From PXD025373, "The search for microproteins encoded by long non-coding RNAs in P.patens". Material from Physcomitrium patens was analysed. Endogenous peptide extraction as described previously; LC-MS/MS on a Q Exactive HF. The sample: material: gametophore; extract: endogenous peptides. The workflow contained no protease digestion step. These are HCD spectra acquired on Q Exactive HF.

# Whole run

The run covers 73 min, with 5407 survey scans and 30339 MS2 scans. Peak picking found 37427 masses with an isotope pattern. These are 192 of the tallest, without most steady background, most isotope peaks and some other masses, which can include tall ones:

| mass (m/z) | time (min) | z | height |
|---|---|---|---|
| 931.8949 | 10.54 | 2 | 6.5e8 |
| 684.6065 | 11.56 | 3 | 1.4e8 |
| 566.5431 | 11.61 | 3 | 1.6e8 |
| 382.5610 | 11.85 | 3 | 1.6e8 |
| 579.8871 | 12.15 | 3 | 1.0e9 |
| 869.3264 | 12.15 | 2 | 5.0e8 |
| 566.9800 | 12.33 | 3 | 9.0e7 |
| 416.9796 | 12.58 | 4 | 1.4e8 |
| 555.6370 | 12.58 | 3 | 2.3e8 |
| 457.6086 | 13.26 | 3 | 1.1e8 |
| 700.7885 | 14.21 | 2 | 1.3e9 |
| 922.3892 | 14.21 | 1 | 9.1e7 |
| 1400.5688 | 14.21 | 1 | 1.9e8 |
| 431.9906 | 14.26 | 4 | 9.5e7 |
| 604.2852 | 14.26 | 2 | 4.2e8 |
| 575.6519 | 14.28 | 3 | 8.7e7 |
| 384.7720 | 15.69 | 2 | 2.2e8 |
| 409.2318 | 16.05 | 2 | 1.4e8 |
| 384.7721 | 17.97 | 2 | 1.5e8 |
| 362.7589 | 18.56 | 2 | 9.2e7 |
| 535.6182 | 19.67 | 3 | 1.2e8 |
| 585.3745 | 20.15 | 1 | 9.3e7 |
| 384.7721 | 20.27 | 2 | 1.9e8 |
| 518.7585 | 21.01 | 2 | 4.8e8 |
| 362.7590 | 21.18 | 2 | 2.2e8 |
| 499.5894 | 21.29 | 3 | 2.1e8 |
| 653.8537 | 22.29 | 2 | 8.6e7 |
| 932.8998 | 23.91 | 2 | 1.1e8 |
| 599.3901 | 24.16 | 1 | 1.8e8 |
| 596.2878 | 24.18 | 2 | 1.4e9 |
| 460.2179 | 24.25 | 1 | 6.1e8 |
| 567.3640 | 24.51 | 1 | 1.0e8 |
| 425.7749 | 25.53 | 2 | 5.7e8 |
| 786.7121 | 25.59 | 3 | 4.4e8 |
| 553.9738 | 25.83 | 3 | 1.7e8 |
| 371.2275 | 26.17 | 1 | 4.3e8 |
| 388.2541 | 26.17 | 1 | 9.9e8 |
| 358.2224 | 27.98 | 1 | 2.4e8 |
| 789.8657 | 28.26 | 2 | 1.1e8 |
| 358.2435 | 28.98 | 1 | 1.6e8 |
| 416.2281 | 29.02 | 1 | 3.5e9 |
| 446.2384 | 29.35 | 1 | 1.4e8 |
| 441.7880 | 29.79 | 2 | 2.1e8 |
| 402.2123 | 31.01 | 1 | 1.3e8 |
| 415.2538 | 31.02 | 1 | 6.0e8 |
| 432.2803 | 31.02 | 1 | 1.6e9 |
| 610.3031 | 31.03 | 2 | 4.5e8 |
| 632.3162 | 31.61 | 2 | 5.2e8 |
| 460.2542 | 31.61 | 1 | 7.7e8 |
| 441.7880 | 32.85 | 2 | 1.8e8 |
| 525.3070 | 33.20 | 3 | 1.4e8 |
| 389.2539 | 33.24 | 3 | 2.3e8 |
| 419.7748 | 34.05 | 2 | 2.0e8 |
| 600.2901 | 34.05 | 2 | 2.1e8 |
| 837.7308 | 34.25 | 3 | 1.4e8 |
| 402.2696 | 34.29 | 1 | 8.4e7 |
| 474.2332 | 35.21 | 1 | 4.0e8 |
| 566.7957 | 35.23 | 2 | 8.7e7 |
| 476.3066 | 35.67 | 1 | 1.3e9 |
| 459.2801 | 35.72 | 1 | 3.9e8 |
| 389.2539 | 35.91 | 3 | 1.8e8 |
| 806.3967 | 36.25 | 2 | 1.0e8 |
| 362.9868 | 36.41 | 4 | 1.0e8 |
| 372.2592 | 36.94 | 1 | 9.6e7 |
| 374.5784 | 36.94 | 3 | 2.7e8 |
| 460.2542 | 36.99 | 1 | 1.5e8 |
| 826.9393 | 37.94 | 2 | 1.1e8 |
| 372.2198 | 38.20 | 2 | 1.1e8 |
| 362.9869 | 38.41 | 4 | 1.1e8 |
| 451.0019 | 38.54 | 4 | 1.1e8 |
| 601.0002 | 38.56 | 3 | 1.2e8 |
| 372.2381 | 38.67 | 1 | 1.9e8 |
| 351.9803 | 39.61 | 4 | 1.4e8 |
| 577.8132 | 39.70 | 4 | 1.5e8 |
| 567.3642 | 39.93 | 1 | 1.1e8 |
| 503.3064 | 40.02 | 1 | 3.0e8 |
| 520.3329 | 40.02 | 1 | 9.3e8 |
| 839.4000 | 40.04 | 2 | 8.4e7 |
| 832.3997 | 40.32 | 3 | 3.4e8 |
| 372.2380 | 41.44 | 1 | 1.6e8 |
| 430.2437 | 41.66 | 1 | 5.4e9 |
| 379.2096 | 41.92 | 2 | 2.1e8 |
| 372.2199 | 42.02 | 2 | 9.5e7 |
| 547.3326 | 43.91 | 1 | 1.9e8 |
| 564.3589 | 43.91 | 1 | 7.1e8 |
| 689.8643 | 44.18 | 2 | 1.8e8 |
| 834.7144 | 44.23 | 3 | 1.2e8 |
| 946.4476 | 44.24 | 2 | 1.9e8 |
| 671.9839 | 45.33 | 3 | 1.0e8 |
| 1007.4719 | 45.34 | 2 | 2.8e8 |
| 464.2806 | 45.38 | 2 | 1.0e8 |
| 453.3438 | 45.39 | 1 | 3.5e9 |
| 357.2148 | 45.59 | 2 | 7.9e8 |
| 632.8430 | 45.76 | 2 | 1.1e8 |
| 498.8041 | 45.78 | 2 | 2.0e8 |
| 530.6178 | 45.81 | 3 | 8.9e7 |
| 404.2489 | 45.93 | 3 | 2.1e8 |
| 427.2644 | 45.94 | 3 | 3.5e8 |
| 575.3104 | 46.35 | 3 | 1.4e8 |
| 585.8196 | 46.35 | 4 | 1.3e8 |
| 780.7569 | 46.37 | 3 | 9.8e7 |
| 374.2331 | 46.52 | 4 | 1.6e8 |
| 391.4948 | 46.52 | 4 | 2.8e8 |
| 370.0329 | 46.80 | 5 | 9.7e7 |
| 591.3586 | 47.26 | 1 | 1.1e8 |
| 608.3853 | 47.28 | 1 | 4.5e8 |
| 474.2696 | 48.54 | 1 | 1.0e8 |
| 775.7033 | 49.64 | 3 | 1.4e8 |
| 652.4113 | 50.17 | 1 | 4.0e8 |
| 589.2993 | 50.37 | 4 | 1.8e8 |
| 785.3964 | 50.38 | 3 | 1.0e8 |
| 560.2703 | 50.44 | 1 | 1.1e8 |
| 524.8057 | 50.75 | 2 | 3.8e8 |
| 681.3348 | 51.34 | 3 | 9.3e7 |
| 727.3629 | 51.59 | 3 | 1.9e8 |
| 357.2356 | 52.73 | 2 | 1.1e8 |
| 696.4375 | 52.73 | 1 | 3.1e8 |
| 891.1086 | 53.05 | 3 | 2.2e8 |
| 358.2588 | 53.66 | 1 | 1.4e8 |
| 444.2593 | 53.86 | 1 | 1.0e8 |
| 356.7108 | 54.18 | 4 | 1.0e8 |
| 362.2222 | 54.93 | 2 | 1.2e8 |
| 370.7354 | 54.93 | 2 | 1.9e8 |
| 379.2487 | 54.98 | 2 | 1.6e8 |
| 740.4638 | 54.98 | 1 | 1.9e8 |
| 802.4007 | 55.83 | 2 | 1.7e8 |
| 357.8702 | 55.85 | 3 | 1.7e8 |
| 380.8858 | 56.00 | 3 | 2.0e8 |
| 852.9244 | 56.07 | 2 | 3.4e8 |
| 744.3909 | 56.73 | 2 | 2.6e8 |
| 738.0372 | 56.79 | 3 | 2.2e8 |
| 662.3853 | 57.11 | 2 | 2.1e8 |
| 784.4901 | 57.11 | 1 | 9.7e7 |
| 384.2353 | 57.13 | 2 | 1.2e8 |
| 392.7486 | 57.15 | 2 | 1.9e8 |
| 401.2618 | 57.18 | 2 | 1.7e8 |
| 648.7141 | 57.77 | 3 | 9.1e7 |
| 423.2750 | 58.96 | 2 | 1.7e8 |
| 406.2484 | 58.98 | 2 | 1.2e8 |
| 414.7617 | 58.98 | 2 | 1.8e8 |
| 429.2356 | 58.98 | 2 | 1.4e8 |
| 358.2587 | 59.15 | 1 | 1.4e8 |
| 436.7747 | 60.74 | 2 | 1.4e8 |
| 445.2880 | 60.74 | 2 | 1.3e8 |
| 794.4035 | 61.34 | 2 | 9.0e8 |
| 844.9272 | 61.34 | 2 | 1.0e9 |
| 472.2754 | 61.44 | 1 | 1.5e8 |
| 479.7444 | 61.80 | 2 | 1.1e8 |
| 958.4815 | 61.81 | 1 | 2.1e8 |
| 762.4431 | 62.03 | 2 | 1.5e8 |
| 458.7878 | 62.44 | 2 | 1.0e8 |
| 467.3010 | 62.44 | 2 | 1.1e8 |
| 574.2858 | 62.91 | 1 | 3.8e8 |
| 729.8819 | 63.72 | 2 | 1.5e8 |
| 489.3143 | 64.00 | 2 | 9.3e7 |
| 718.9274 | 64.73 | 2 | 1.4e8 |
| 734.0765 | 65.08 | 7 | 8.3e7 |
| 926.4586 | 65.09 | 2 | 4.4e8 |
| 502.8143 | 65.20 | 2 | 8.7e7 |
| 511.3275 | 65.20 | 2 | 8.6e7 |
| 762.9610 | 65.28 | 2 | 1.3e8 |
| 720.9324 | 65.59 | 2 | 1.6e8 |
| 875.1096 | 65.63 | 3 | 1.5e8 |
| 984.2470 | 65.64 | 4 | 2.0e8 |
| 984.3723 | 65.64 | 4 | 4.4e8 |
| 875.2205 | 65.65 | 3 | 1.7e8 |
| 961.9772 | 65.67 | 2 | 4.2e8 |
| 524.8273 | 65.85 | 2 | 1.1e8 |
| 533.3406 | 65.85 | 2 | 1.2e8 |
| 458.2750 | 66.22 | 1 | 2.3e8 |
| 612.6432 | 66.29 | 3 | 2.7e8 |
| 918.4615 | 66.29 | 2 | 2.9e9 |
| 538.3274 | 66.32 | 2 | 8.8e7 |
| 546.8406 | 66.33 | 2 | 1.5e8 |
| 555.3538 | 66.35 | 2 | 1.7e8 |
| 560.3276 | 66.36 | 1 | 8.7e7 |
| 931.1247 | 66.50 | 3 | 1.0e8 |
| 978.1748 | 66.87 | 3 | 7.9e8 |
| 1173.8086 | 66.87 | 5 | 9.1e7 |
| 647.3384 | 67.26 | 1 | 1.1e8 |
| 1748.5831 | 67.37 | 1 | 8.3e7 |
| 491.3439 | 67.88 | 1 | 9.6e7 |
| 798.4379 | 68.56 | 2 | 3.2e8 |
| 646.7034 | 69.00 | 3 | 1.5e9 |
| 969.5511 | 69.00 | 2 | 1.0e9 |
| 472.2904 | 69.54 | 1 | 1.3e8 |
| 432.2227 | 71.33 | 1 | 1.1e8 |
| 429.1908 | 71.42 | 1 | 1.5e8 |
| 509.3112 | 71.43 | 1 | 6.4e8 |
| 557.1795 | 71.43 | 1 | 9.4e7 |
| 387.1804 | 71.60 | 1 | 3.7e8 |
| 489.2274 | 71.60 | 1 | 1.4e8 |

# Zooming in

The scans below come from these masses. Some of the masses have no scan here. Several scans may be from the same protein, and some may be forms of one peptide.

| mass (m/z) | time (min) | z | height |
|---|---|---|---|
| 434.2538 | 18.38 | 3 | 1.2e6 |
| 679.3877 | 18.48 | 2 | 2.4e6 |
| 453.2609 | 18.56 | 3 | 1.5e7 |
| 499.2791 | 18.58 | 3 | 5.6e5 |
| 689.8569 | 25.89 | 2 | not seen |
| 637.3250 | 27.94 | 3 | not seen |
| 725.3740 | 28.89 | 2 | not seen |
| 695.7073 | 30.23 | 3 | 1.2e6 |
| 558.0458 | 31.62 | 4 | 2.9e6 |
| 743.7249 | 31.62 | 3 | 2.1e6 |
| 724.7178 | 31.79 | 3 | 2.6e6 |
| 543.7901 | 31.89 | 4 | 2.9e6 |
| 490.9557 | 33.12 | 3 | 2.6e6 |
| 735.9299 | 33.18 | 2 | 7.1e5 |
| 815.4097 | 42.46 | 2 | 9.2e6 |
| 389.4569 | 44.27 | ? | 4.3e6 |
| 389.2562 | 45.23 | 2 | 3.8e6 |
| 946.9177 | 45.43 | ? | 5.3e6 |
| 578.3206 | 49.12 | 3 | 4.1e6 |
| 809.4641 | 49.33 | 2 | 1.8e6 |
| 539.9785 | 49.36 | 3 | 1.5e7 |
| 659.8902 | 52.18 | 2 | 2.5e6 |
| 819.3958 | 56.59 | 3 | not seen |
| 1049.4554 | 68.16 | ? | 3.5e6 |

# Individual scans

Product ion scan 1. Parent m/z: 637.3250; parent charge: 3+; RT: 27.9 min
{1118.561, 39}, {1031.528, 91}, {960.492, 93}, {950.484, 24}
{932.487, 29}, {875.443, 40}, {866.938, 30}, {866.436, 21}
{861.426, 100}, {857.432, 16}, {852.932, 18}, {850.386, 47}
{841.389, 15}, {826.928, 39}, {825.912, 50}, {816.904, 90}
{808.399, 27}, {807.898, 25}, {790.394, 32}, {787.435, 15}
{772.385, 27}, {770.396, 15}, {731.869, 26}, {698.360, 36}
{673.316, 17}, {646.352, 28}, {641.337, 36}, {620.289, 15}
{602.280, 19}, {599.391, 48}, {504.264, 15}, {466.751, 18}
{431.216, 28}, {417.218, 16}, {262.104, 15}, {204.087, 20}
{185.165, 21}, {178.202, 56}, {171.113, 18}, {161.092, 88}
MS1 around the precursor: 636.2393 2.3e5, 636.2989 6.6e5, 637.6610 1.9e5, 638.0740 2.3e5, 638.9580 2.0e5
Match: AARDVQGYVASKTDTSVAA
Confidence in the match: confident, 99%
Not ruled out: none in contention
From: Oleosin (LOC112294331, A9SJ92)
Peak identities: 161.092 y2, 950.484 y10, 641.337 b6, 698.360 b7, 861.426 b8, 431.216 b8++, 960.492 b9, 1031.528 b10, 1118.561 b11, 731.869 b14++, 825.912 b16++, 875.443 b17++, 816.904 b16-H2O++, 866.436 b17-H2O++, 866.938 b17-NH3++, 171.113 int(VA)

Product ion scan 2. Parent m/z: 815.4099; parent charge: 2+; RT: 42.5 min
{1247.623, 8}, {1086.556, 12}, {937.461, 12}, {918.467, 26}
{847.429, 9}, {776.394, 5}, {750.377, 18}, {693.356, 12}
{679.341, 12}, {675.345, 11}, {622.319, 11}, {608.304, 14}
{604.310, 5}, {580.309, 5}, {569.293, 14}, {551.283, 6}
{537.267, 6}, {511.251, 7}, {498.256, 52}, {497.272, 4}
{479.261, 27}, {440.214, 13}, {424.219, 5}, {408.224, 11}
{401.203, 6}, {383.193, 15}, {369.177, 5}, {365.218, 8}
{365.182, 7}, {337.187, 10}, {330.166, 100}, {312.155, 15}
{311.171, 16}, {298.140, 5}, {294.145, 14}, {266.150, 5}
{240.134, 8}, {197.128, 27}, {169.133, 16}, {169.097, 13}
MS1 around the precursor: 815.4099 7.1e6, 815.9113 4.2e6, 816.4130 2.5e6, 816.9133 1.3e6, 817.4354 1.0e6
Match: VPNPEAALSEATGFVQ
Confidence in the match: confident, 99%
Not ruled out: none in contention
From: Uncharacterized protein (LOC112279875, A9TBC1)
Peak identities: 551.283 y5, 622.319 y6, 197.128 b2, 311.171 b3, 408.224 b4, 537.267 b5, 608.304 b6, 679.341 b7, 604.310 y6-H2O, 294.145 b3-NH3, 169.133 a2, 580.309 a6, 298.140 int(PEA), 312.155 int(LSE-H2O), 330.166 int(LSE), 369.177 int(PEAA), 401.203 int(ALSE), 569.293 int(PEAALS)

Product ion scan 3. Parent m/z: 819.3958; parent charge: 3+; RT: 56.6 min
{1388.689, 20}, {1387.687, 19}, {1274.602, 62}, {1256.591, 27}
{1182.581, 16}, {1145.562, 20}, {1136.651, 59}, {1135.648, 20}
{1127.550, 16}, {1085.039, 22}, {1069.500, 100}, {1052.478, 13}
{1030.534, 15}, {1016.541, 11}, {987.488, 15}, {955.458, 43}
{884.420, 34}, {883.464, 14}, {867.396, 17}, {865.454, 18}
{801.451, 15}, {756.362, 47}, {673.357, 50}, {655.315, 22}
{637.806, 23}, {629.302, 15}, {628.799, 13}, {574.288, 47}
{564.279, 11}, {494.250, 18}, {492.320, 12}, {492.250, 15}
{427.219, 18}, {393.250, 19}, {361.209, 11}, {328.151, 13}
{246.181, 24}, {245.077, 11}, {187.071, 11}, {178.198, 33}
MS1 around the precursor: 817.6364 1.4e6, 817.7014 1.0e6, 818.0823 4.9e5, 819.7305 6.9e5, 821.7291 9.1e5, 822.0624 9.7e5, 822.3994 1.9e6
Match: EGTPQRLTFDEINAQTYMDVK
Confidence in the match: confident, 99%
Not ruled out: none in contention
From: 33 kDa subunit of oxygen evolving system of photosystem II (PHYPA_006634, A9SA96)
Peak identities: 246.181 y2, 361.209 y3, 492.250 y4, 655.315 y5, 756.362 y6, 884.420 y7, 955.458 y8, 1069.500 y9, 1182.581 y10, 1085.039 y18++, 187.071 b2, 883.464 b8, 1030.534 b9, 1145.562 b10, 1274.602 b11, 637.806 b11++, 1387.687 b12, 867.396 y7-NH3, 1052.478 y9-NH3, 865.454 b8-H2O, 1127.550 b10-H2O, 564.279 b10-H2O++, 1256.591 b11-H2O, 628.799 b11-H2O++, 245.077 int(DE), 629.302 b11-H2O++ iso1, 1388.689 b12 iso1

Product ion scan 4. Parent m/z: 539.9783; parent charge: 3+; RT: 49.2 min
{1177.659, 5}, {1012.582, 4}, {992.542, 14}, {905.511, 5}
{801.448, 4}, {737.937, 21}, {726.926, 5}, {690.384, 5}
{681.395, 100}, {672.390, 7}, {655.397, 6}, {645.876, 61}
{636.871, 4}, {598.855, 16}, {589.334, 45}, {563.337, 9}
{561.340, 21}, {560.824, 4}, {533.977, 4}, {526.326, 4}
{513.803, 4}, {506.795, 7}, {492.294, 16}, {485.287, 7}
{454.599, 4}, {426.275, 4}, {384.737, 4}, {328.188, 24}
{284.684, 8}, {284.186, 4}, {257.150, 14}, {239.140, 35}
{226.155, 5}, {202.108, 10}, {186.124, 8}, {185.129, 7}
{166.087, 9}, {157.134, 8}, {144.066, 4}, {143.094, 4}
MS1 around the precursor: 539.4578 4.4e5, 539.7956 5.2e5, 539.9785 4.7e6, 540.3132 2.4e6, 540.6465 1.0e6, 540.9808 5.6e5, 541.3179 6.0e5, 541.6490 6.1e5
Match: [Acetyl]-TIAIGKSSKEPKGLF
Confidence in the match: confident, 99%
Not ruled out: none in contention
From: Photosystem II D2 protein (psbD, Q6YXN8)
Peak identities: 166.087 y1, 561.340 y5, 690.384 y6, 905.511 y8, 992.542 y9, 560.824 y10++, 1177.659 y11, 589.334 y11++, 645.876 y12++, 681.395 y13++, 454.599 y13+++, 737.937 y14++, 492.294 y14+++, 144.066 b1, 257.150 b2, 328.188 b3, 726.926 b14++, 801.448 y7-NH3, 636.871 y12-H2O++, 672.390 y13-H2O++, 239.140 b2-H2O, 533.977 prec-H2O+++, 157.134 int(IA-CO), 185.129 int(IA), 186.124 int(GK), 226.155 int(PK)

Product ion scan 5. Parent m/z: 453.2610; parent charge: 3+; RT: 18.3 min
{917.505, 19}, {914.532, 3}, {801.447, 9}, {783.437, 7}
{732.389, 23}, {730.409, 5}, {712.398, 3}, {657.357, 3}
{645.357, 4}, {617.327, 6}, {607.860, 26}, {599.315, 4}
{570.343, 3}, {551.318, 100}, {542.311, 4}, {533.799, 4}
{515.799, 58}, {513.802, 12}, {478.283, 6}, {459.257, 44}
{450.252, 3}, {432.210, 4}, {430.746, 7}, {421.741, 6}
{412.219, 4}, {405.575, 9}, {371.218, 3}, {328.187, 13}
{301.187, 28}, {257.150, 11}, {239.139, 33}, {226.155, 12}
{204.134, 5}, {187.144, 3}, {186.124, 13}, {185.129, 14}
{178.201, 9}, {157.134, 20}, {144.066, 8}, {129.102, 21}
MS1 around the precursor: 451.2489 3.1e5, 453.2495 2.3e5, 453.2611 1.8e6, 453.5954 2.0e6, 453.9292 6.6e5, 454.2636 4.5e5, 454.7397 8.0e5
Relative to scan 4, this peptide measures about 260.15 Da lighter. Shared peaks include scan 4's b1, b2 and b3. Shifted by that mass, divided by the ion's charge: that scan's y5 to 301.187 (y3 here), y8 to 645.357 (y6 here), y9 to 732.389 (y7 here), y10++ to 430.746 (y8++ here), y11 to 917.505 (y9 here).
Match: [Acetyl]-TIAIGKSSKEPKG
Confidence in the match: confident, 99%
Not ruled out: none in contention
From: Photosystem II D2 protein (psbD, Q6YXN8)
Peak identities: 204.134 y2, 301.187 y3, 645.357 y6, 732.389 y7, 430.746 y8++, 917.505 y9, 459.257 y9++, 515.799 y10++, 551.318 y11++, 607.860 y12++, 405.575 y12+++, 144.066 b1, 257.150 b2, 328.187 b3, 186.124 y2-H2O, 412.219 y4-H2O, 421.741 y8-H2O++, 450.252 y9-H2O++, 542.311 y11-H2O++, 239.139 b2-H2O, 157.134 int(IA-CO), 185.129 int(IA), 226.155 int(PK), 432.210 int(SSKE)

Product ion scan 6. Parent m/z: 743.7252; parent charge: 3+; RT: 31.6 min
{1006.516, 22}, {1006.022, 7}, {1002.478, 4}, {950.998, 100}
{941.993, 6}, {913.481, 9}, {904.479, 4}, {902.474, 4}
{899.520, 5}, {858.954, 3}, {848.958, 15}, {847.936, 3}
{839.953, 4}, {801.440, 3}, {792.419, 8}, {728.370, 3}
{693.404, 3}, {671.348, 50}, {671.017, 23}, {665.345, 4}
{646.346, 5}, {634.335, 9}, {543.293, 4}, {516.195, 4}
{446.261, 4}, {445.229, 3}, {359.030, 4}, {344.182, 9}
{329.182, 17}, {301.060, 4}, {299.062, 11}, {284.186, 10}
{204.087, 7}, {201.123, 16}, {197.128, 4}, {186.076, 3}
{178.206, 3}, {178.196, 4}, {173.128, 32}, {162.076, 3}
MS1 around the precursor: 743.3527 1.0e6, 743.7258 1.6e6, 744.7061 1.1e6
Match: SIQPSDTDLGSKTPKEVKIEG
Confidence in the match: fairly confident, 90%
Not ruled out: none in contention
From: 33 kDa subunit of oxygen evolving system of photosystem II (PHYPA_006634, A9SA96)
Peak identities: 446.261 y4, 899.520 y8, 693.404 y13++, 801.440 y15++, 858.954 y16++, 902.474 y17++, 950.998 y18++, 634.335 y18+++, 201.123 b2, 329.182 b3, 941.993 y18-H2O++, 1006.022 y19-H2O++, 1006.516 y19-NH3++, 173.128 a2, 516.195 int(PSDTD)

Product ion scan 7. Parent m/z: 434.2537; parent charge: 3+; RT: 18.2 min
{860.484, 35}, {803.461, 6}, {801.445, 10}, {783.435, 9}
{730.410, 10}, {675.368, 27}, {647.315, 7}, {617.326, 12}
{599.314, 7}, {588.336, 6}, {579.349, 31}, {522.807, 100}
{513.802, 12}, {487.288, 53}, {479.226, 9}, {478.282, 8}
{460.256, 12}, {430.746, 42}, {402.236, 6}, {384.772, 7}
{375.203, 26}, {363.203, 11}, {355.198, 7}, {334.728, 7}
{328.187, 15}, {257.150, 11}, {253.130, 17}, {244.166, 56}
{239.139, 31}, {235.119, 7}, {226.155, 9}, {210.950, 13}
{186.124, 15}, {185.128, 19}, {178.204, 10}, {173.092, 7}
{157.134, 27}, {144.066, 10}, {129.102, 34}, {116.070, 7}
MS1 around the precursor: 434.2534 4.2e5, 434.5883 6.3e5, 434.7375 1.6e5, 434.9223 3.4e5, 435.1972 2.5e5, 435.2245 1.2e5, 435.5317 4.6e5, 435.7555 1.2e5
Compared with scan 5, the neutral mass is about 57.02 Da lighter. Recurring here: that scan's b1, b2 and b3. Moved by the same mass, divided by the ion's charge: that scan's y3 to 244.166 (y2 here), y6 to 588.336 (y5 here), y7 to 675.368 (y6 here), y8++ to 402.236 (y7++ here), y9 to 860.484 (y8 here).
Match: [Acetyl]-TIAIGKSSKEPK
Confidence in the match: confident, 99%
Not ruled out: none in contention
From: Photosystem II D2 protein (psbD, Q6YXN8)
Peak identities: 244.166 y2, 588.336 y5, 675.368 y6, 803.461 y7, 402.236 y7++, 860.484 y8, 430.746 y8++, 487.288 y9++, 522.807 y10++, 579.349 y11++, 144.066 b1, 257.150 b2, 328.187 b3, 129.102 y1-H2O, 226.155 y2-H2O, 355.198 y3-H2O, 478.282 y9-H2O++, 513.802 y10-H2O++, 239.139 b2-H2O, 116.070 a1, 157.134 int(IA-CO), 185.128 int(IA), 186.124 int(GK)

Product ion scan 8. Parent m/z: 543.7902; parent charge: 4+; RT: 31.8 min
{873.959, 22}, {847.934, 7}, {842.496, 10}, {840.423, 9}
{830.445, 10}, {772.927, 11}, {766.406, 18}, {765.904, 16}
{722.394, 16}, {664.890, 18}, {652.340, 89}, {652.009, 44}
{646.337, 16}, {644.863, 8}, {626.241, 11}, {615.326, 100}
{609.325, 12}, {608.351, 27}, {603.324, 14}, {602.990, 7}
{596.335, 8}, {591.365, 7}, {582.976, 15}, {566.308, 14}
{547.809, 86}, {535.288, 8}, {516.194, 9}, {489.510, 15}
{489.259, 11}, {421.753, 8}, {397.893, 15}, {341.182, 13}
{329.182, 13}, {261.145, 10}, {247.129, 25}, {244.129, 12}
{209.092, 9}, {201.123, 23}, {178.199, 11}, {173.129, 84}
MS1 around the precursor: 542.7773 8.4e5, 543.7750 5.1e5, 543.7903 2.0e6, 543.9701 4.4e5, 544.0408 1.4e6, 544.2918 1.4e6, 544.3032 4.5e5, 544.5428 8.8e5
Compared with scan 6, this peptide measures about 57.02 Da lighter. Recurring here: scan 6's b2 and b3. Moved by the same mass, divided by the ion's charge: that scan's y8 to 842.496 (y7 here), y13++ to 664.890 (y12++ here), y15++ to 772.927 (y14++ here), y16++ to 830.445 (y15++ here), y17++ to 873.959 (y16++ here).
Match: SIQPSDTDLGSKTPKEVKIE
Confidence in the match: confident, 99%
Not ruled out: none in contention
From: 33 kDa subunit of oxygen evolving system of photosystem II (PHYPA_006634, A9SA96)
Peak identities: 261.145 y2, 842.496 y7, 421.753 y7++, 608.351 y11++, 664.890 y12++, 772.927 y14++, 830.445 y15++, 873.959 y16++, 582.976 y16+++, 615.326 y17+++, 201.123 b2, 329.182 b3, 173.129 a2, 516.194 int(PSDTD)

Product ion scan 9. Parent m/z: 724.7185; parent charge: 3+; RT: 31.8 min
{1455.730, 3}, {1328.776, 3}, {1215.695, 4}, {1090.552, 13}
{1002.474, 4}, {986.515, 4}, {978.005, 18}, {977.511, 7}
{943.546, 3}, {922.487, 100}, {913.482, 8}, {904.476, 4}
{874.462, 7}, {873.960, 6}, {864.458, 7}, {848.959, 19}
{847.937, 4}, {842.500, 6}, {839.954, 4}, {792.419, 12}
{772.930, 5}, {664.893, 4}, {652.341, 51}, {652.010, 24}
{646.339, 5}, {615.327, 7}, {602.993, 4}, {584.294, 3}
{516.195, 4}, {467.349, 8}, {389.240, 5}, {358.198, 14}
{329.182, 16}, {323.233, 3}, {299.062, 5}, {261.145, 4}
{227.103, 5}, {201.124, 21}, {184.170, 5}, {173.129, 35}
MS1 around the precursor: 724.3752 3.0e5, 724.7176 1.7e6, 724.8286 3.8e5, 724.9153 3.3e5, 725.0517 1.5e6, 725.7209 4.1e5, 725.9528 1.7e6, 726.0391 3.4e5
Same neutral mass as scan 8, at another charge and at about the same time. The peaks in common include scan 8's b2, b3, y2, y7, y12++, y14++, y16++ and y17+++.
Match: SIQPSDTDLGSKTPKEVKIE
Confidence in the match: confident, 99%
Not ruled out: none in contention
From: 33 kDa subunit of oxygen evolving system of photosystem II (PHYPA_006634, A9SA96)
Peak identities: 261.145 y2, 389.240 y3, 842.500 y7, 943.546 y8, 1215.695 y11, 1328.776 y12, 664.893 y12++, 772.930 y14++, 873.960 y16++, 922.487 y17++, 615.327 y17+++, 986.515 y18++, 201.124 b2, 329.182 b3, 913.482 y17-H2O++, 977.511 y18-H2O++, 978.005 y18-NH3++, 173.129 a2, 516.195 int(PSDTD), 874.462 y16++ iso1

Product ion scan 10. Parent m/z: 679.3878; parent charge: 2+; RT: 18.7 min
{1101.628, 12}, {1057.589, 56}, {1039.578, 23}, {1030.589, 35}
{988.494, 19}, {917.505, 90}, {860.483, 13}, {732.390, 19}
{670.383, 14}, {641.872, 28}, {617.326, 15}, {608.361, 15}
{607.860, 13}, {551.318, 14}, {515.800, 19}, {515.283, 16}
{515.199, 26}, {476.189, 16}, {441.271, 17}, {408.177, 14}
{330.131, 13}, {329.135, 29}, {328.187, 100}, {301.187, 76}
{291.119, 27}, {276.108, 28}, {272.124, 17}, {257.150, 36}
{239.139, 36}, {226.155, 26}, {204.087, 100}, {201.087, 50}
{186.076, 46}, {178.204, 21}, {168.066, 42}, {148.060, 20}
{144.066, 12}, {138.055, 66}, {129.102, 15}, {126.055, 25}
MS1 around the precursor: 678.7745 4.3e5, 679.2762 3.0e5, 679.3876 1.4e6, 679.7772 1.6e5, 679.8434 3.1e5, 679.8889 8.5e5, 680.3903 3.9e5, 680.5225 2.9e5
Same neutral mass as scan 5, in a different charge state and at about the same time. Shared peaks include scan 5's b2, b3, y3, y7, y9, y10++, y11++ and y12++.
Match: [Acetyl]-TIAIGKSSKEPKG
Confidence in the match: confident, 99%
Not ruled out: none in contention
From: Photosystem II D2 protein (psbD, Q6YXN8)
Peak identities: 301.187 y3, 732.390 y7, 860.483 y8, 917.505 y9, 1030.589 y10, 515.800 y10++, 1101.628 y11, 551.318 y11++, 607.860 y12++, 144.066 b1, 257.150 b2, 328.187 b3, 441.271 b4, 1057.589 b10, 641.872 b12++, 239.139 b2-H2O, 1039.578 b10-H2O, 670.383 prec-H2O++, 226.155 int(PK), 608.361 y12++ iso1

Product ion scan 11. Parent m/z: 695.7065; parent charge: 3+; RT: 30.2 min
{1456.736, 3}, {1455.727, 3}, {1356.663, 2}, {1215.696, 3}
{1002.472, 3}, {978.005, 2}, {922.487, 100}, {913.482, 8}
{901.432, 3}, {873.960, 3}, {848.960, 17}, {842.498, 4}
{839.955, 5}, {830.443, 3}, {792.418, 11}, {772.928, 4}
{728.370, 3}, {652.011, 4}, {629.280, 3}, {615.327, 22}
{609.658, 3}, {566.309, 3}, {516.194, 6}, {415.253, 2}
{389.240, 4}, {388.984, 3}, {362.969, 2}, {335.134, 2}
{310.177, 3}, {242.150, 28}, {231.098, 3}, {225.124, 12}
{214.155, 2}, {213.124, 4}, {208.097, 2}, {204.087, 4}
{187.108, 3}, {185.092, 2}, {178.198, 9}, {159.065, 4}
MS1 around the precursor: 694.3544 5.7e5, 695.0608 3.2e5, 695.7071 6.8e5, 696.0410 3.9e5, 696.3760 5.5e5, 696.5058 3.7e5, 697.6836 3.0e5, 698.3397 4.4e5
Against scan 8, the neutral mass is about 87.03 Da lighter. Shared peaks include that scan's y7, y14++, y15++, y16++ and y17+++. Moved by the same mass: scan 8's b3 to 242.150 (b2 here).
Match: IQPSDTDLGSKTPKEVKIE
Confidence in the match: fairly confident, 90%
Not ruled out: none in contention
From: 33 kDa subunit of oxygen evolving system of photosystem II (PHYPA_006634, A9SA96)
Peak identities: 389.240 y3, 842.498 y7, 1215.696 y11, 772.928 y14++, 830.443 y15++, 873.960 y16++, 922.487 y17++, 615.327 y17+++, 242.150 b2, 913.482 y17-H2O++, 978.005 y18-NH3++, 225.124 b2-NH3, 214.155 a2, 185.092 int(PS), 516.194 int(PSDTD), 629.280 int(PSDTDL)

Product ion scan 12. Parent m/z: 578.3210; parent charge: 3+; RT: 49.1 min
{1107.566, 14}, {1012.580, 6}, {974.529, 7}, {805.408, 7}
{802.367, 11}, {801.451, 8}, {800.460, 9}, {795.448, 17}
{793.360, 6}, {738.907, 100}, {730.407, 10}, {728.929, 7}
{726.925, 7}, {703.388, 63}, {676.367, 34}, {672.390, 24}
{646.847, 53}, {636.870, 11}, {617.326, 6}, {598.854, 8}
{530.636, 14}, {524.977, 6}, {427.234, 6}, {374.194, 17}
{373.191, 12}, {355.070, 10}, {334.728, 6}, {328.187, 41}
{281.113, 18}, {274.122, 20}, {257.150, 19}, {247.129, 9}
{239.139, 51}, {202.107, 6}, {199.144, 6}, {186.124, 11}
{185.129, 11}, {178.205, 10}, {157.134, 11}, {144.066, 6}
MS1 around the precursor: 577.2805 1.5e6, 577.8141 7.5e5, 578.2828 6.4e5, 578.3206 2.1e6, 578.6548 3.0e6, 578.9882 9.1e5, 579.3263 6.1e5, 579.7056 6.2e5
Compared with scan 4, the neutral mass is about 115.03 Da heavier. Shared peaks include scan 4's b1, b2, b3 and b14++. Moved by the same mass, divided by the ion's charge: that scan's y1 to 281.113 (y2 here), y5 to 676.367 (y6 here), y6 to 805.408 (y7 here), y9 to 1107.566 (y10 here), y11++ to 646.847 (y12++ here).
Match: [Acetyl]-TIAIGKSSKEPKGLFD
Confidence in the match: confident, 99%
Not ruled out: none in contention
From: Photosystem II D2 protein (psbD, Q6YXN8)
Peak identities: 281.113 y2, 676.367 y6, 805.408 y7, 1107.566 y10, 646.847 y12++, 703.388 y13++, 738.907 y14++, 795.448 y15++, 530.636 y15+++, 144.066 b1, 257.150 b2, 328.187 b3, 726.925 b14++, 239.139 b2-H2O, 157.134 int(IA-CO), 185.129 int(IA), 186.124 int(GK)

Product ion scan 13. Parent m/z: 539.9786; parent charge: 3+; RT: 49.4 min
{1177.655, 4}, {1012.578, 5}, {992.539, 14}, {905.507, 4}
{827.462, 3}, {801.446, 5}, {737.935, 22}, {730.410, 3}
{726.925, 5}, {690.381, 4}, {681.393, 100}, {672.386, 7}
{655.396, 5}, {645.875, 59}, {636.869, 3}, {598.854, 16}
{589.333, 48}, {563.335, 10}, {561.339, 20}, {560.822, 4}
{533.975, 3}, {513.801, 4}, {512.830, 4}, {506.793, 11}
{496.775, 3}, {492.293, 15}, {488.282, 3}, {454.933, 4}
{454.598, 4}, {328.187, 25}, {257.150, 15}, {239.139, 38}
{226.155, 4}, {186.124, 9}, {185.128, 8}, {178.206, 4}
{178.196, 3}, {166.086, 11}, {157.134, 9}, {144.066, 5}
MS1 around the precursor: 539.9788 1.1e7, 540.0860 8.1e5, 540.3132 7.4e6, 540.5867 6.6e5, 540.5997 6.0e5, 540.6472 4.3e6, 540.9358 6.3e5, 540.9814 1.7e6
Same precursor as scan 4 and at about the same time. The peaks in common include that scan's y10++, y11, y11++, y12++, y13++, y13+++, y14++ and y14+++.
Match: [Acetyl]-TIAIGKSSKEPKGLF
Confidence in the match: confident, 99%
Not ruled out: none in contention
From: Photosystem II D2 protein (psbD, Q6YXN8)
Peak identities: 166.086 y1, 561.339 y5, 690.381 y6, 905.507 y8, 992.539 y9, 496.775 y9++, 560.822 y10++, 1177.655 y11, 589.333 y11++, 645.875 y12++, 681.393 y13++, 454.598 y13+++, 737.935 y14++, 492.293 y14+++, 144.066 b1, 257.150 b2, 328.187 b3, 726.925 b14++, 801.446 y7-NH3, 636.869 y12-H2O++, 672.386 y13-H2O++, 239.139 b2-H2O, 533.975 prec-H2O+++, 157.134 int(IA-CO), 185.128 int(IA), 186.124 int(GK), 226.155 int(PK), 454.933 y13+++ iso1

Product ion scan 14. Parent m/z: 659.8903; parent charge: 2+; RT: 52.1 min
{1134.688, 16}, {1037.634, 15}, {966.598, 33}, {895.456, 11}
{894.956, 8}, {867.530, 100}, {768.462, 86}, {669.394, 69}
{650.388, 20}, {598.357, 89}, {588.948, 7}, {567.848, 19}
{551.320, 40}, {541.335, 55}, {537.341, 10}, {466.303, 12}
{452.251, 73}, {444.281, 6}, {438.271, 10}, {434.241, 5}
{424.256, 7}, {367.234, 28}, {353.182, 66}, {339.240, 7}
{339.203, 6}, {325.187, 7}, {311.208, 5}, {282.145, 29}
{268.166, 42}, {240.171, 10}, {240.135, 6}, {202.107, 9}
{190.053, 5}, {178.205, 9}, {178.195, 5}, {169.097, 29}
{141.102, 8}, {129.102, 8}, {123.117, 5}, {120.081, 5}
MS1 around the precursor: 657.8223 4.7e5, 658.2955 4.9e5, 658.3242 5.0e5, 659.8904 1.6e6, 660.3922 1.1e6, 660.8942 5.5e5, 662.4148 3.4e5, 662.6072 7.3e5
Match: [Acetyl]-AAPAVVVAGPPSIK
Confidence in the match: confident, 99%
Not ruled out: none in contention
From: Uncharacterized protein (LOC112282063, A9TRH9)
Peak identities: 444.281 y4, 541.335 y5, 598.357 y6, 669.394 y7, 768.462 y8, 867.530 y9, 966.598 y10, 1037.634 y11, 1134.688 y12, 567.848 y12++, 282.145 b3, 353.182 b4, 452.251 b5, 551.320 b6, 650.388 b7, 129.102 y1-H2O, 434.241 b5-H2O, 325.187 a4, 424.256 a5, 141.102 int(AP-CO), 169.097 int(AP), 240.135 int(APA), 268.166 int(PAV), 339.203 int(APAV), 367.234 int(PAVV), 466.303 int(PAVVV), 537.341 int(PAVVVA)

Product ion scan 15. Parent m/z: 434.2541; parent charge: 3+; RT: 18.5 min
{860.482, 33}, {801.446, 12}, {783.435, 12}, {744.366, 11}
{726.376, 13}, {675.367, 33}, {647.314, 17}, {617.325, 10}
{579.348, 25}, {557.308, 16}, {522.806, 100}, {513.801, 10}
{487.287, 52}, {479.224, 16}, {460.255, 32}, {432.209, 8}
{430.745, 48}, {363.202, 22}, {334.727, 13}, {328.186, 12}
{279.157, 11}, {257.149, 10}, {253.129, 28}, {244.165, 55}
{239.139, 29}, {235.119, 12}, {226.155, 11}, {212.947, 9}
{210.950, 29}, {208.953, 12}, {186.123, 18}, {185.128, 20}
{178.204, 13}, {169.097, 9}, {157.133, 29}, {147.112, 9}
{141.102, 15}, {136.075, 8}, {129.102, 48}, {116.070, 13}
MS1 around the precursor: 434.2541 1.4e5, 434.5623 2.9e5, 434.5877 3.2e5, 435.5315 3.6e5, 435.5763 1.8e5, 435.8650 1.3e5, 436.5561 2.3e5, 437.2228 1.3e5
Same precursor as scan 7 and at about the same time. Recurring here: that scan's b3, y2, y6, y8, y8++, y9++, y10++ and y11++.
Match: [Acetyl]-TIAIGKSSKEPK
Confidence in the match: confident, 99%
Not ruled out: none in contention
From: Photosystem II D2 protein (psbD, Q6YXN8)
Peak identities: 147.112 y1, 244.165 y2, 675.367 y6, 860.482 y8, 430.745 y8++, 487.287 y9++, 522.806 y10++, 579.348 y11++, 257.149 b2, 328.186 b3, 129.102 y1-H2O, 226.155 y2-H2O, 513.801 y10-H2O++, 239.139 b2-H2O, 116.070 a1, 157.133 int(IA-CO), 185.128 int(IA), 186.123 int(GK), 432.209 int(SSKE)

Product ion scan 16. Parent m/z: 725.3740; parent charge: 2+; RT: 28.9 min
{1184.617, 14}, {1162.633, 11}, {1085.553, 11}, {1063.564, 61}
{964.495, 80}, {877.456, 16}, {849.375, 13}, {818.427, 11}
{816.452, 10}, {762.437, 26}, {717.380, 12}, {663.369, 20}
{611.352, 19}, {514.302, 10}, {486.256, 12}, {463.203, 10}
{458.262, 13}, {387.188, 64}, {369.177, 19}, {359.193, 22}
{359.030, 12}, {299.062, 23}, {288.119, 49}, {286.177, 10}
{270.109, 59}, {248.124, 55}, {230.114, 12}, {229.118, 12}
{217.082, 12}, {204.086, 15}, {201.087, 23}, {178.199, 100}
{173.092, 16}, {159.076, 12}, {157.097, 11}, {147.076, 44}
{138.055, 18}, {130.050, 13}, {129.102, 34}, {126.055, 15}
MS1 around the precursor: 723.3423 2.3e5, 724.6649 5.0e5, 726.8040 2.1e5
Match: ASEVVSDVKSTVTQ
Confidence in the match: confident, 99%
Not ruled out: none in contention
From: Uncharacterized protein (LOC112279875, A9TBC1)
Peak identities: 147.076 y1, 248.124 y2, 663.369 y6, 762.437 y7, 877.456 y8, 964.495 y9, 1063.564 y10, 1162.633 y11, 159.076 b2, 288.119 b3, 387.188 b4, 486.256 b5, 130.050 y1-NH3, 230.114 y2-H2O, 270.109 b3-H2O, 369.177 b4-H2O, 1085.553 b11-H2O, 1184.617 b12-H2O, 359.193 a4, 458.262 a5, 217.082 int(SE), 229.118 int(EV), 286.177 int(VVS)

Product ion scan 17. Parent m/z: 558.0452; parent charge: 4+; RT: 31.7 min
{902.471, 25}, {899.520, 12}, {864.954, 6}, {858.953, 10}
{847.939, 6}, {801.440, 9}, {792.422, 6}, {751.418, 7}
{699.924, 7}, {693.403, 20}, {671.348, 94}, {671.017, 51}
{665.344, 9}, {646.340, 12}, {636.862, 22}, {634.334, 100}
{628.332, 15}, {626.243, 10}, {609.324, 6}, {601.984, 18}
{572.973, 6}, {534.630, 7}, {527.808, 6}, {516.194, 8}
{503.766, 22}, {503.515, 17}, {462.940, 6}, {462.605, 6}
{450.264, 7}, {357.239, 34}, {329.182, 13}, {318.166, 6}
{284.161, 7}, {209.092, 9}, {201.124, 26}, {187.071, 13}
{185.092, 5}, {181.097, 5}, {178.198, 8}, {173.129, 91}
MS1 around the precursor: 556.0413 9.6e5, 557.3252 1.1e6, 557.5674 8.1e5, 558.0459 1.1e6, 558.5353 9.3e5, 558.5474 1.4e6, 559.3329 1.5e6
The same neutral mass as scan 6, in a different charge state and at about the same time. Shared peaks include that scan's b2, b3, y8, y13++, y15++, y16++, y17++ and y18+++.
Match: SIQPSDTDLGSKTPKEVKIEG
Confidence in the match: fairly confident, 90%
Not ruled out: none in contention
From: 33 kDa subunit of oxygen evolving system of photosystem II (PHYPA_006634, A9SA96)
Peak identities: 318.166 y3, 899.520 y8, 450.264 y8++, 636.862 y12++, 693.403 y13++, 462.605 y13+++, 801.440 y15++, 534.630 y15+++, 858.953 y16++, 572.973 y16+++, 902.471 y17++, 601.984 y17+++, 634.334 y18+++, 201.124 b2, 329.182 b3, 187.071 y2-H2O, 173.129 a2, 185.092 int(PS), 516.194 int(PSDTD), 462.940 y13+++ iso1

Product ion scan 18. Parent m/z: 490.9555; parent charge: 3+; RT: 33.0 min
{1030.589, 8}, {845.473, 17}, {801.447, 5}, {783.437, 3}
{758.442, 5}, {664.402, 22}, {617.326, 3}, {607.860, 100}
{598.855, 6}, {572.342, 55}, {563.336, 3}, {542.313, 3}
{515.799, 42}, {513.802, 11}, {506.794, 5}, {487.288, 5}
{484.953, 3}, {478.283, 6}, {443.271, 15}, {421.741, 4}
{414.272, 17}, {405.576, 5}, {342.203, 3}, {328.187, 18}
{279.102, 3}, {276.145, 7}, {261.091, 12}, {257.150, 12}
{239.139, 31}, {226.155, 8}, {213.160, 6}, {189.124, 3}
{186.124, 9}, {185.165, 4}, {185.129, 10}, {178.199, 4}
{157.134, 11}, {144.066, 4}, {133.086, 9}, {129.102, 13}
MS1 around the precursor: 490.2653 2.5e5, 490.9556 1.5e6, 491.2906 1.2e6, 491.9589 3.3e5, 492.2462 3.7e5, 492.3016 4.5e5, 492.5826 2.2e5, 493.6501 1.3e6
Relative to scan 5, this peptide measures about 113.08 Da heavier. Shared peaks include scan 5's b1, b2 and b3. Moved by the same mass, divided by the ion's charge: scan 5's y3 to 414.272 (y4 here), y6 to 758.442 (y7 here), y7 to 845.473 (y8 here), y8++ to 487.288 (y9++ here), y9 to 1030.589 (y10 here).
Match: [Acetyl]-TIAIGKSSKEPKGL
Confidence in the match: confident, 99%
Not ruled out: none in contention
From: Photosystem II D2 protein (psbD, Q6YXN8)
Peak identities: 189.124 y2, 414.272 y4, 758.442 y7, 845.473 y8, 487.288 y9++, 1030.589 y10, 515.799 y10++, 572.342 y11++, 607.860 y12++, 405.576 y12+++, 664.402 y13++, 443.271 y13+++, 144.066 b1, 257.150 b2, 328.187 b3, 478.283 y9-H2O++, 506.794 y10-H2O++, 563.336 y11-H2O++, 598.855 y12-H2O++, 239.139 b2-H2O, 484.953 prec-H2O+++, 157.134 int(IA-CO), 185.129 int(IA), 186.124 int(GK), 226.155 int(PK)

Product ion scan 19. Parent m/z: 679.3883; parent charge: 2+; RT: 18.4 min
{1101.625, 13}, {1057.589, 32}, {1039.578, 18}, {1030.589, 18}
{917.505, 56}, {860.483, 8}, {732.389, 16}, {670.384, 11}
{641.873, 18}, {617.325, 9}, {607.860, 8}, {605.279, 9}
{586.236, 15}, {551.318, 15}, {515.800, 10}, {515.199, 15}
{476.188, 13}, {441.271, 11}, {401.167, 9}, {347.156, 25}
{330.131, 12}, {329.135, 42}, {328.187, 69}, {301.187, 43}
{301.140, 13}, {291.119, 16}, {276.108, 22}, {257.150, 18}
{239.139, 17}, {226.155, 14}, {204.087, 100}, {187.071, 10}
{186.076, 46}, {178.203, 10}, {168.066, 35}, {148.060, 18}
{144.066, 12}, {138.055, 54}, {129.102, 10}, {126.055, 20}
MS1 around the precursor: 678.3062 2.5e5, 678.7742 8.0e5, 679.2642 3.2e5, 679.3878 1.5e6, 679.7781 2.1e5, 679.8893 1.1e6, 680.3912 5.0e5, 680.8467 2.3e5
The same neutral mass as scan 5, at another charge and at about the same time. Shared peaks include scan 5's b2, b3, y3, y7, y9, y10++, y11++ and y12++.
Match: [Acetyl]-TIAIGKSSKEPKG
Confidence in the match: confident, 99%
Not ruled out: none in contention
From: Photosystem II D2 protein (psbD, Q6YXN8)
Peak identities: 301.187 y3, 732.389 y7, 860.483 y8, 917.505 y9, 1030.589 y10, 515.800 y10++, 1101.625 y11, 551.318 y11++, 607.860 y12++, 144.066 b1, 257.150 b2, 328.187 b3, 441.271 b4, 1057.589 b10, 641.873 b12++, 239.139 b2-H2O, 1039.578 b10-H2O, 670.384 prec-H2O++, 226.155 int(PK)

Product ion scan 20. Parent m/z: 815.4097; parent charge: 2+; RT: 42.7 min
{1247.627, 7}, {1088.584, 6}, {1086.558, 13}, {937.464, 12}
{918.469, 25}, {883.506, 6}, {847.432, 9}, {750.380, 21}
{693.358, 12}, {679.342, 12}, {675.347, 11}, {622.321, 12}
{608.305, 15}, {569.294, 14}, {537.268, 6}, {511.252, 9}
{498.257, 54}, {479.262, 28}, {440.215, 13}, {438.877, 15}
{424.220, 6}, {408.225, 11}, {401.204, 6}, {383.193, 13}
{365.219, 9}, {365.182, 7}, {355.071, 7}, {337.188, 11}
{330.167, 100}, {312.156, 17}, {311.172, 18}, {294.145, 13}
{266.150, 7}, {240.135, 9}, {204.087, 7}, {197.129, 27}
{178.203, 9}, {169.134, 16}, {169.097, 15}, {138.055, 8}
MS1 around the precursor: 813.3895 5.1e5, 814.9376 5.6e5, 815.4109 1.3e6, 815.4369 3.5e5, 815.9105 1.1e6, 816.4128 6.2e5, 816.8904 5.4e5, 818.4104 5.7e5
The same precursor as scan 2 and at about the same time. The peaks in common include that scan's b2, b3, b4, b5, b6, b7 and y6.
Match: VPNPEAALSEATGFVQ
Confidence in the match: fairly confident, 90%
Not ruled out: none in contention
From: Uncharacterized protein (LOC112279875, A9TBC1)
Peak identities: 622.321 y6, 197.129 b2, 311.172 b3, 408.225 b4, 537.268 b5, 608.305 b6, 679.342 b7, 294.145 b3-NH3, 169.134 a2, 312.156 int(LSE-H2O), 330.167 int(LSE), 401.204 int(ALSE), 569.294 int(PEAALS)

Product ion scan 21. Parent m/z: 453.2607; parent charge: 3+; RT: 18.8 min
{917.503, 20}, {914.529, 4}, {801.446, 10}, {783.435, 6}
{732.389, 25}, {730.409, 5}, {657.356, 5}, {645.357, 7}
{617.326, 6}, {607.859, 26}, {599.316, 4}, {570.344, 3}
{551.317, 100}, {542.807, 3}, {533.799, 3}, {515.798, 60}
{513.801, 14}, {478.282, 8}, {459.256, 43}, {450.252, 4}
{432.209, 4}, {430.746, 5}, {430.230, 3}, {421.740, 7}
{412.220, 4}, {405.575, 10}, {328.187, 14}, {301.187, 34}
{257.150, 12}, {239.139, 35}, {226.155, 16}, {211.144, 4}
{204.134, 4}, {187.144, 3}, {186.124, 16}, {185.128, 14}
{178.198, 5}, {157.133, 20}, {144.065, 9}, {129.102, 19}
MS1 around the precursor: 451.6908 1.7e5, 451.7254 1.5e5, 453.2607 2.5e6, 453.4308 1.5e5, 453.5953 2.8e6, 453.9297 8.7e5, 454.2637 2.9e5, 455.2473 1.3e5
The same neutral mass as scan 10, in a different charge state and at about the same time. Recurring here: that scan's b2, b3, y3, y7, y9, y10++, y11++ and y12++.
Match: [Acetyl]-TIAIGKSSKEPKG
Confidence in the match: confident, 99%
Not ruled out: none in contention
From: Photosystem II D2 protein (psbD, Q6YXN8)
Peak identities: 204.134 y2, 301.187 y3, 430.230 y4, 645.357 y6, 732.389 y7, 430.746 y8++, 917.503 y9, 459.256 y9++, 515.798 y10++, 551.317 y11++, 607.859 y12++, 405.575 y12+++, 144.065 b1, 257.150 b2, 328.187 b3, 186.124 y2-H2O, 412.220 y4-H2O, 421.740 y8-H2O++, 450.252 y9-H2O++, 542.807 y11-NH3++, 239.139 b2-H2O, 157.133 int(IA-CO), 185.128 int(IA), 226.155 int(PK), 432.209 int(SSKE)

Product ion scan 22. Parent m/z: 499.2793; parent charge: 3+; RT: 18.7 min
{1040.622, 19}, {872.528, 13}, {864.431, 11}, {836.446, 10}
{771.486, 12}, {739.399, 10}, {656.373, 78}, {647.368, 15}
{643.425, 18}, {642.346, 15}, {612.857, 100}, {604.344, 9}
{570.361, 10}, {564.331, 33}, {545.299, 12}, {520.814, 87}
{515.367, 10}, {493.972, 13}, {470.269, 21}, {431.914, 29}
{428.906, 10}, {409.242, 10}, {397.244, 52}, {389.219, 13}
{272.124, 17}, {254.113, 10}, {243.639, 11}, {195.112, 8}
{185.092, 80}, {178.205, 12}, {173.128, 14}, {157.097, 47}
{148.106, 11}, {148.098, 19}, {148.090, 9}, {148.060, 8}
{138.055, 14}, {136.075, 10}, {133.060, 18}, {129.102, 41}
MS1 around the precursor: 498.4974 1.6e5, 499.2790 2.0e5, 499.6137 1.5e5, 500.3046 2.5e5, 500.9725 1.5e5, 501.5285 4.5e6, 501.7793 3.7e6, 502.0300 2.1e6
Match: SPSPSPATQQVRLK
Confidence in the match: confident, 99%
Not ruled out: none in contention
From: FYVE-type domain-containing protein (LOC112295163, A0A7I4BH66)
Peak identities: 515.367 y4, 643.425 y5, 771.486 y6, 872.528 y7, 1040.622 y9, 520.814 y9++, 564.331 y10++, 612.857 y11++, 656.373 y12++, 470.269 y13+++, 185.092 b2, 272.124 b3, 129.102 y1-H2O, 604.344 y11-NH3++, 647.368 y12-H2O++, 254.113 b3-H2O, 157.097 a2

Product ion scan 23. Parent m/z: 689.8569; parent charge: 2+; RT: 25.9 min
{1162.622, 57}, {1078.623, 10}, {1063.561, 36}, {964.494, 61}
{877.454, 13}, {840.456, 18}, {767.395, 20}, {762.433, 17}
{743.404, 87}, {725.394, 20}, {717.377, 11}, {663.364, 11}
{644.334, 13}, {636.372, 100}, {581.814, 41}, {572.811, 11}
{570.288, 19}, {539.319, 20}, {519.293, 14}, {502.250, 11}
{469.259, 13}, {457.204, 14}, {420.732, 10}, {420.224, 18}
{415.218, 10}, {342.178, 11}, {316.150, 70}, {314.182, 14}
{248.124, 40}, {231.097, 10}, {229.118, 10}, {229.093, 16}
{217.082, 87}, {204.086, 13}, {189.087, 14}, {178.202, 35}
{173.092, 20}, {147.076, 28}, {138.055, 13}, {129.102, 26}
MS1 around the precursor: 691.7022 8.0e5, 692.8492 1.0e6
Against scan 16, this peptide measures about 71.03 Da lighter. The peaks in common include scan 16's y1, y2, y6, y7, y8, y9, y10 and y11. Moved by the same mass: scan 16's b3 to 217.082 (b2 here), b4 to 316.150 (b3 here), b5 to 415.218 (b4 here).
Match: SEVVSDVKSTVTQ
Confidence in the match: confident, 99%
Not ruled out: none in contention
From: Uncharacterized protein (LOC112279875, A9TBC1)
Peak identities: 147.076 y1, 248.124 y2, 663.364 y6, 762.433 y7, 877.454 y8, 964.494 y9, 1063.561 y10, 1162.622 y11, 581.814 y11++, 217.082 b2, 316.150 b3, 415.218 b4, 502.250 b5, 231.097 y2-NH3, 572.811 y11-H2O++, 189.087 a2, 229.118 int(EV)
Probably mixed in: ATQTNKVPPPAGVV (2+, m/z 689.89): 173.092 b2, 539.319 y6, 636.372 y7, 644.334 b6, 743.404 b7, 840.456 b8, 1078.623 y11

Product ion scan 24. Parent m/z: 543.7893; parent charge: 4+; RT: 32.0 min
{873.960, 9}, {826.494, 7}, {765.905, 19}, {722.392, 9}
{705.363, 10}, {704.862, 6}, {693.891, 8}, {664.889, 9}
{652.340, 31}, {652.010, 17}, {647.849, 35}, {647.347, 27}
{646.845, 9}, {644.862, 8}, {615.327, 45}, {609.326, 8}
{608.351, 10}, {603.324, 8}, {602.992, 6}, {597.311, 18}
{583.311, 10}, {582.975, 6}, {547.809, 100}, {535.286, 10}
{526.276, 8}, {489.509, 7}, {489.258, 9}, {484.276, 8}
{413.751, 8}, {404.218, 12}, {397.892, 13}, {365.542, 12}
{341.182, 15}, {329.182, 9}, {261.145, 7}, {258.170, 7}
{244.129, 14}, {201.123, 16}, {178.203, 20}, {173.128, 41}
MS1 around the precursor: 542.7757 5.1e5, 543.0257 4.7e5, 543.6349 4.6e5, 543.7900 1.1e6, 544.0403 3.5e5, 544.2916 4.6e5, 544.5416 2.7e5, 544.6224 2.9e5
The same precursor as scan 8 and at about the same time. Shared peaks include that scan's b2, b3, y2, y11++, y12++, y16++, y16+++ and y17+++.
Match: SIQPSDTDLGSKTPKEVKIE
Confidence in the match: fairly confident, 90%
Not ruled out: none in contention
From: 33 kDa subunit of oxygen evolving system of photosystem II (PHYPA_006634, A9SA96)
Peak identities: 261.145 y2, 608.351 y11++, 664.889 y12++, 873.960 y16++, 582.975 y16+++, 615.327 y17+++, 201.123 b2, 329.182 b3, 173.128 a2, 583.311 y16+++ iso1

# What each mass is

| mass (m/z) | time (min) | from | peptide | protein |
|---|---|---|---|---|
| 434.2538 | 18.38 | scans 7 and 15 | [Acetyl]-TIAIGKSSKEPK | psbD |
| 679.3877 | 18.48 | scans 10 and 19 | [Acetyl]-TIAIGKSSKEPKG | psbD |
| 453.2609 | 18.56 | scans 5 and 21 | [Acetyl]-TIAIGKSSKEPKG | psbD |
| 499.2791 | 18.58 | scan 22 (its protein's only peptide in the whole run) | SPSPSPATQQVRLK | FYVE-type domain-containing protein (A0A7I4BH66) (rests on one peptide) |
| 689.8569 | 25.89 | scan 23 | SEVVSDVKSTVTQ | Uncharacterized protein (A9TBC1) |
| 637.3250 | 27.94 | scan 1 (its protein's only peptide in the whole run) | AARDVQGYVASKTDTSVAA | Oleosin (A9SJ92) (rests on one peptide) |
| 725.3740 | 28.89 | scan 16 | ASEVVSDVKSTVTQ | Uncharacterized protein (A9TBC1) |
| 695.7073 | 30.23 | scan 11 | IQPSDTDLGSKTPKEVKIE | 33 kDa subunit of oxygen evolving system of photosystem II (A9SA96) |
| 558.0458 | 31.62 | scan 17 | SIQPSDTDLGSKTPKEVKIEG | 33 kDa subunit of oxygen evolving system of photosystem II (A9SA96) |
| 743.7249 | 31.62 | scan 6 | SIQPSDTDLGSKTPKEVKIEG | 33 kDa subunit of oxygen evolving system of photosystem II (A9SA96) |
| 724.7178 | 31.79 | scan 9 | SIQPSDTDLGSKTPKEVKIE | 33 kDa subunit of oxygen evolving system of photosystem II (A9SA96) |
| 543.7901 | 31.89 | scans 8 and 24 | SIQPSDTDLGSKTPKEVKIE | 33 kDa subunit of oxygen evolving system of photosystem II (A9SA96) |
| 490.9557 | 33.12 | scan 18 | [Acetyl]-TIAIGKSSKEPKGL | psbD |
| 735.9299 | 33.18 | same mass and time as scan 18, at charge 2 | [Acetyl]-TIAIGKSSKEPKGL | psbD |
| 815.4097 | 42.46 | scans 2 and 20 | VPNPEAALSEATGFVQ | Uncharacterized protein (A9TBC1) |
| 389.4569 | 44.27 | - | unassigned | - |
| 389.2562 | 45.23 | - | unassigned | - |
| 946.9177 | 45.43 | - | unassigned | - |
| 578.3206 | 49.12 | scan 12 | [Acetyl]-TIAIGKSSKEPKGLFD | psbD |
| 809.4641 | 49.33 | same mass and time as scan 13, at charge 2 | [Acetyl]-TIAIGKSSKEPKGLF | psbD |
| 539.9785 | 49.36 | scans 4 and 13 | [Acetyl]-TIAIGKSSKEPKGLF | psbD |
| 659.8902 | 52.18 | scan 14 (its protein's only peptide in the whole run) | [Acetyl]-AAPAVVVAGPPSIK | Uncharacterized protein (A9TRH9) (rests on one peptide) |
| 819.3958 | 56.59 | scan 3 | EGTPQRLTFDEINAQTYMDVK | 33 kDa subunit of oxygen evolving system of photosystem II (A9SA96) |
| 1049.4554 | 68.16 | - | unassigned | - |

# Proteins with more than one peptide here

- Scans 2, 16, 20 and 23: 3 peptides of Uncharacterized protein (LOC112279875, A9TBC1). These scans cover residues 212-227 and 230-243 of its 243 residues.
- Scans 3, 6, 8, 9, 11, 17 and 24: 4 peptides of 33 kDa subunit of oxygen evolving system of photosystem II (PHYPA_006634, A9SA96). These scans cover residues 81-101 and 299-319 of its 327 residues.
- Scans 4, 5, 7, 10, 12, 13, 15, 18, 19 and 21: 5 peptides of Photosystem II D2 protein (psbD, Q6YXN8). These scans cover residues 2-17 of its 353 residues.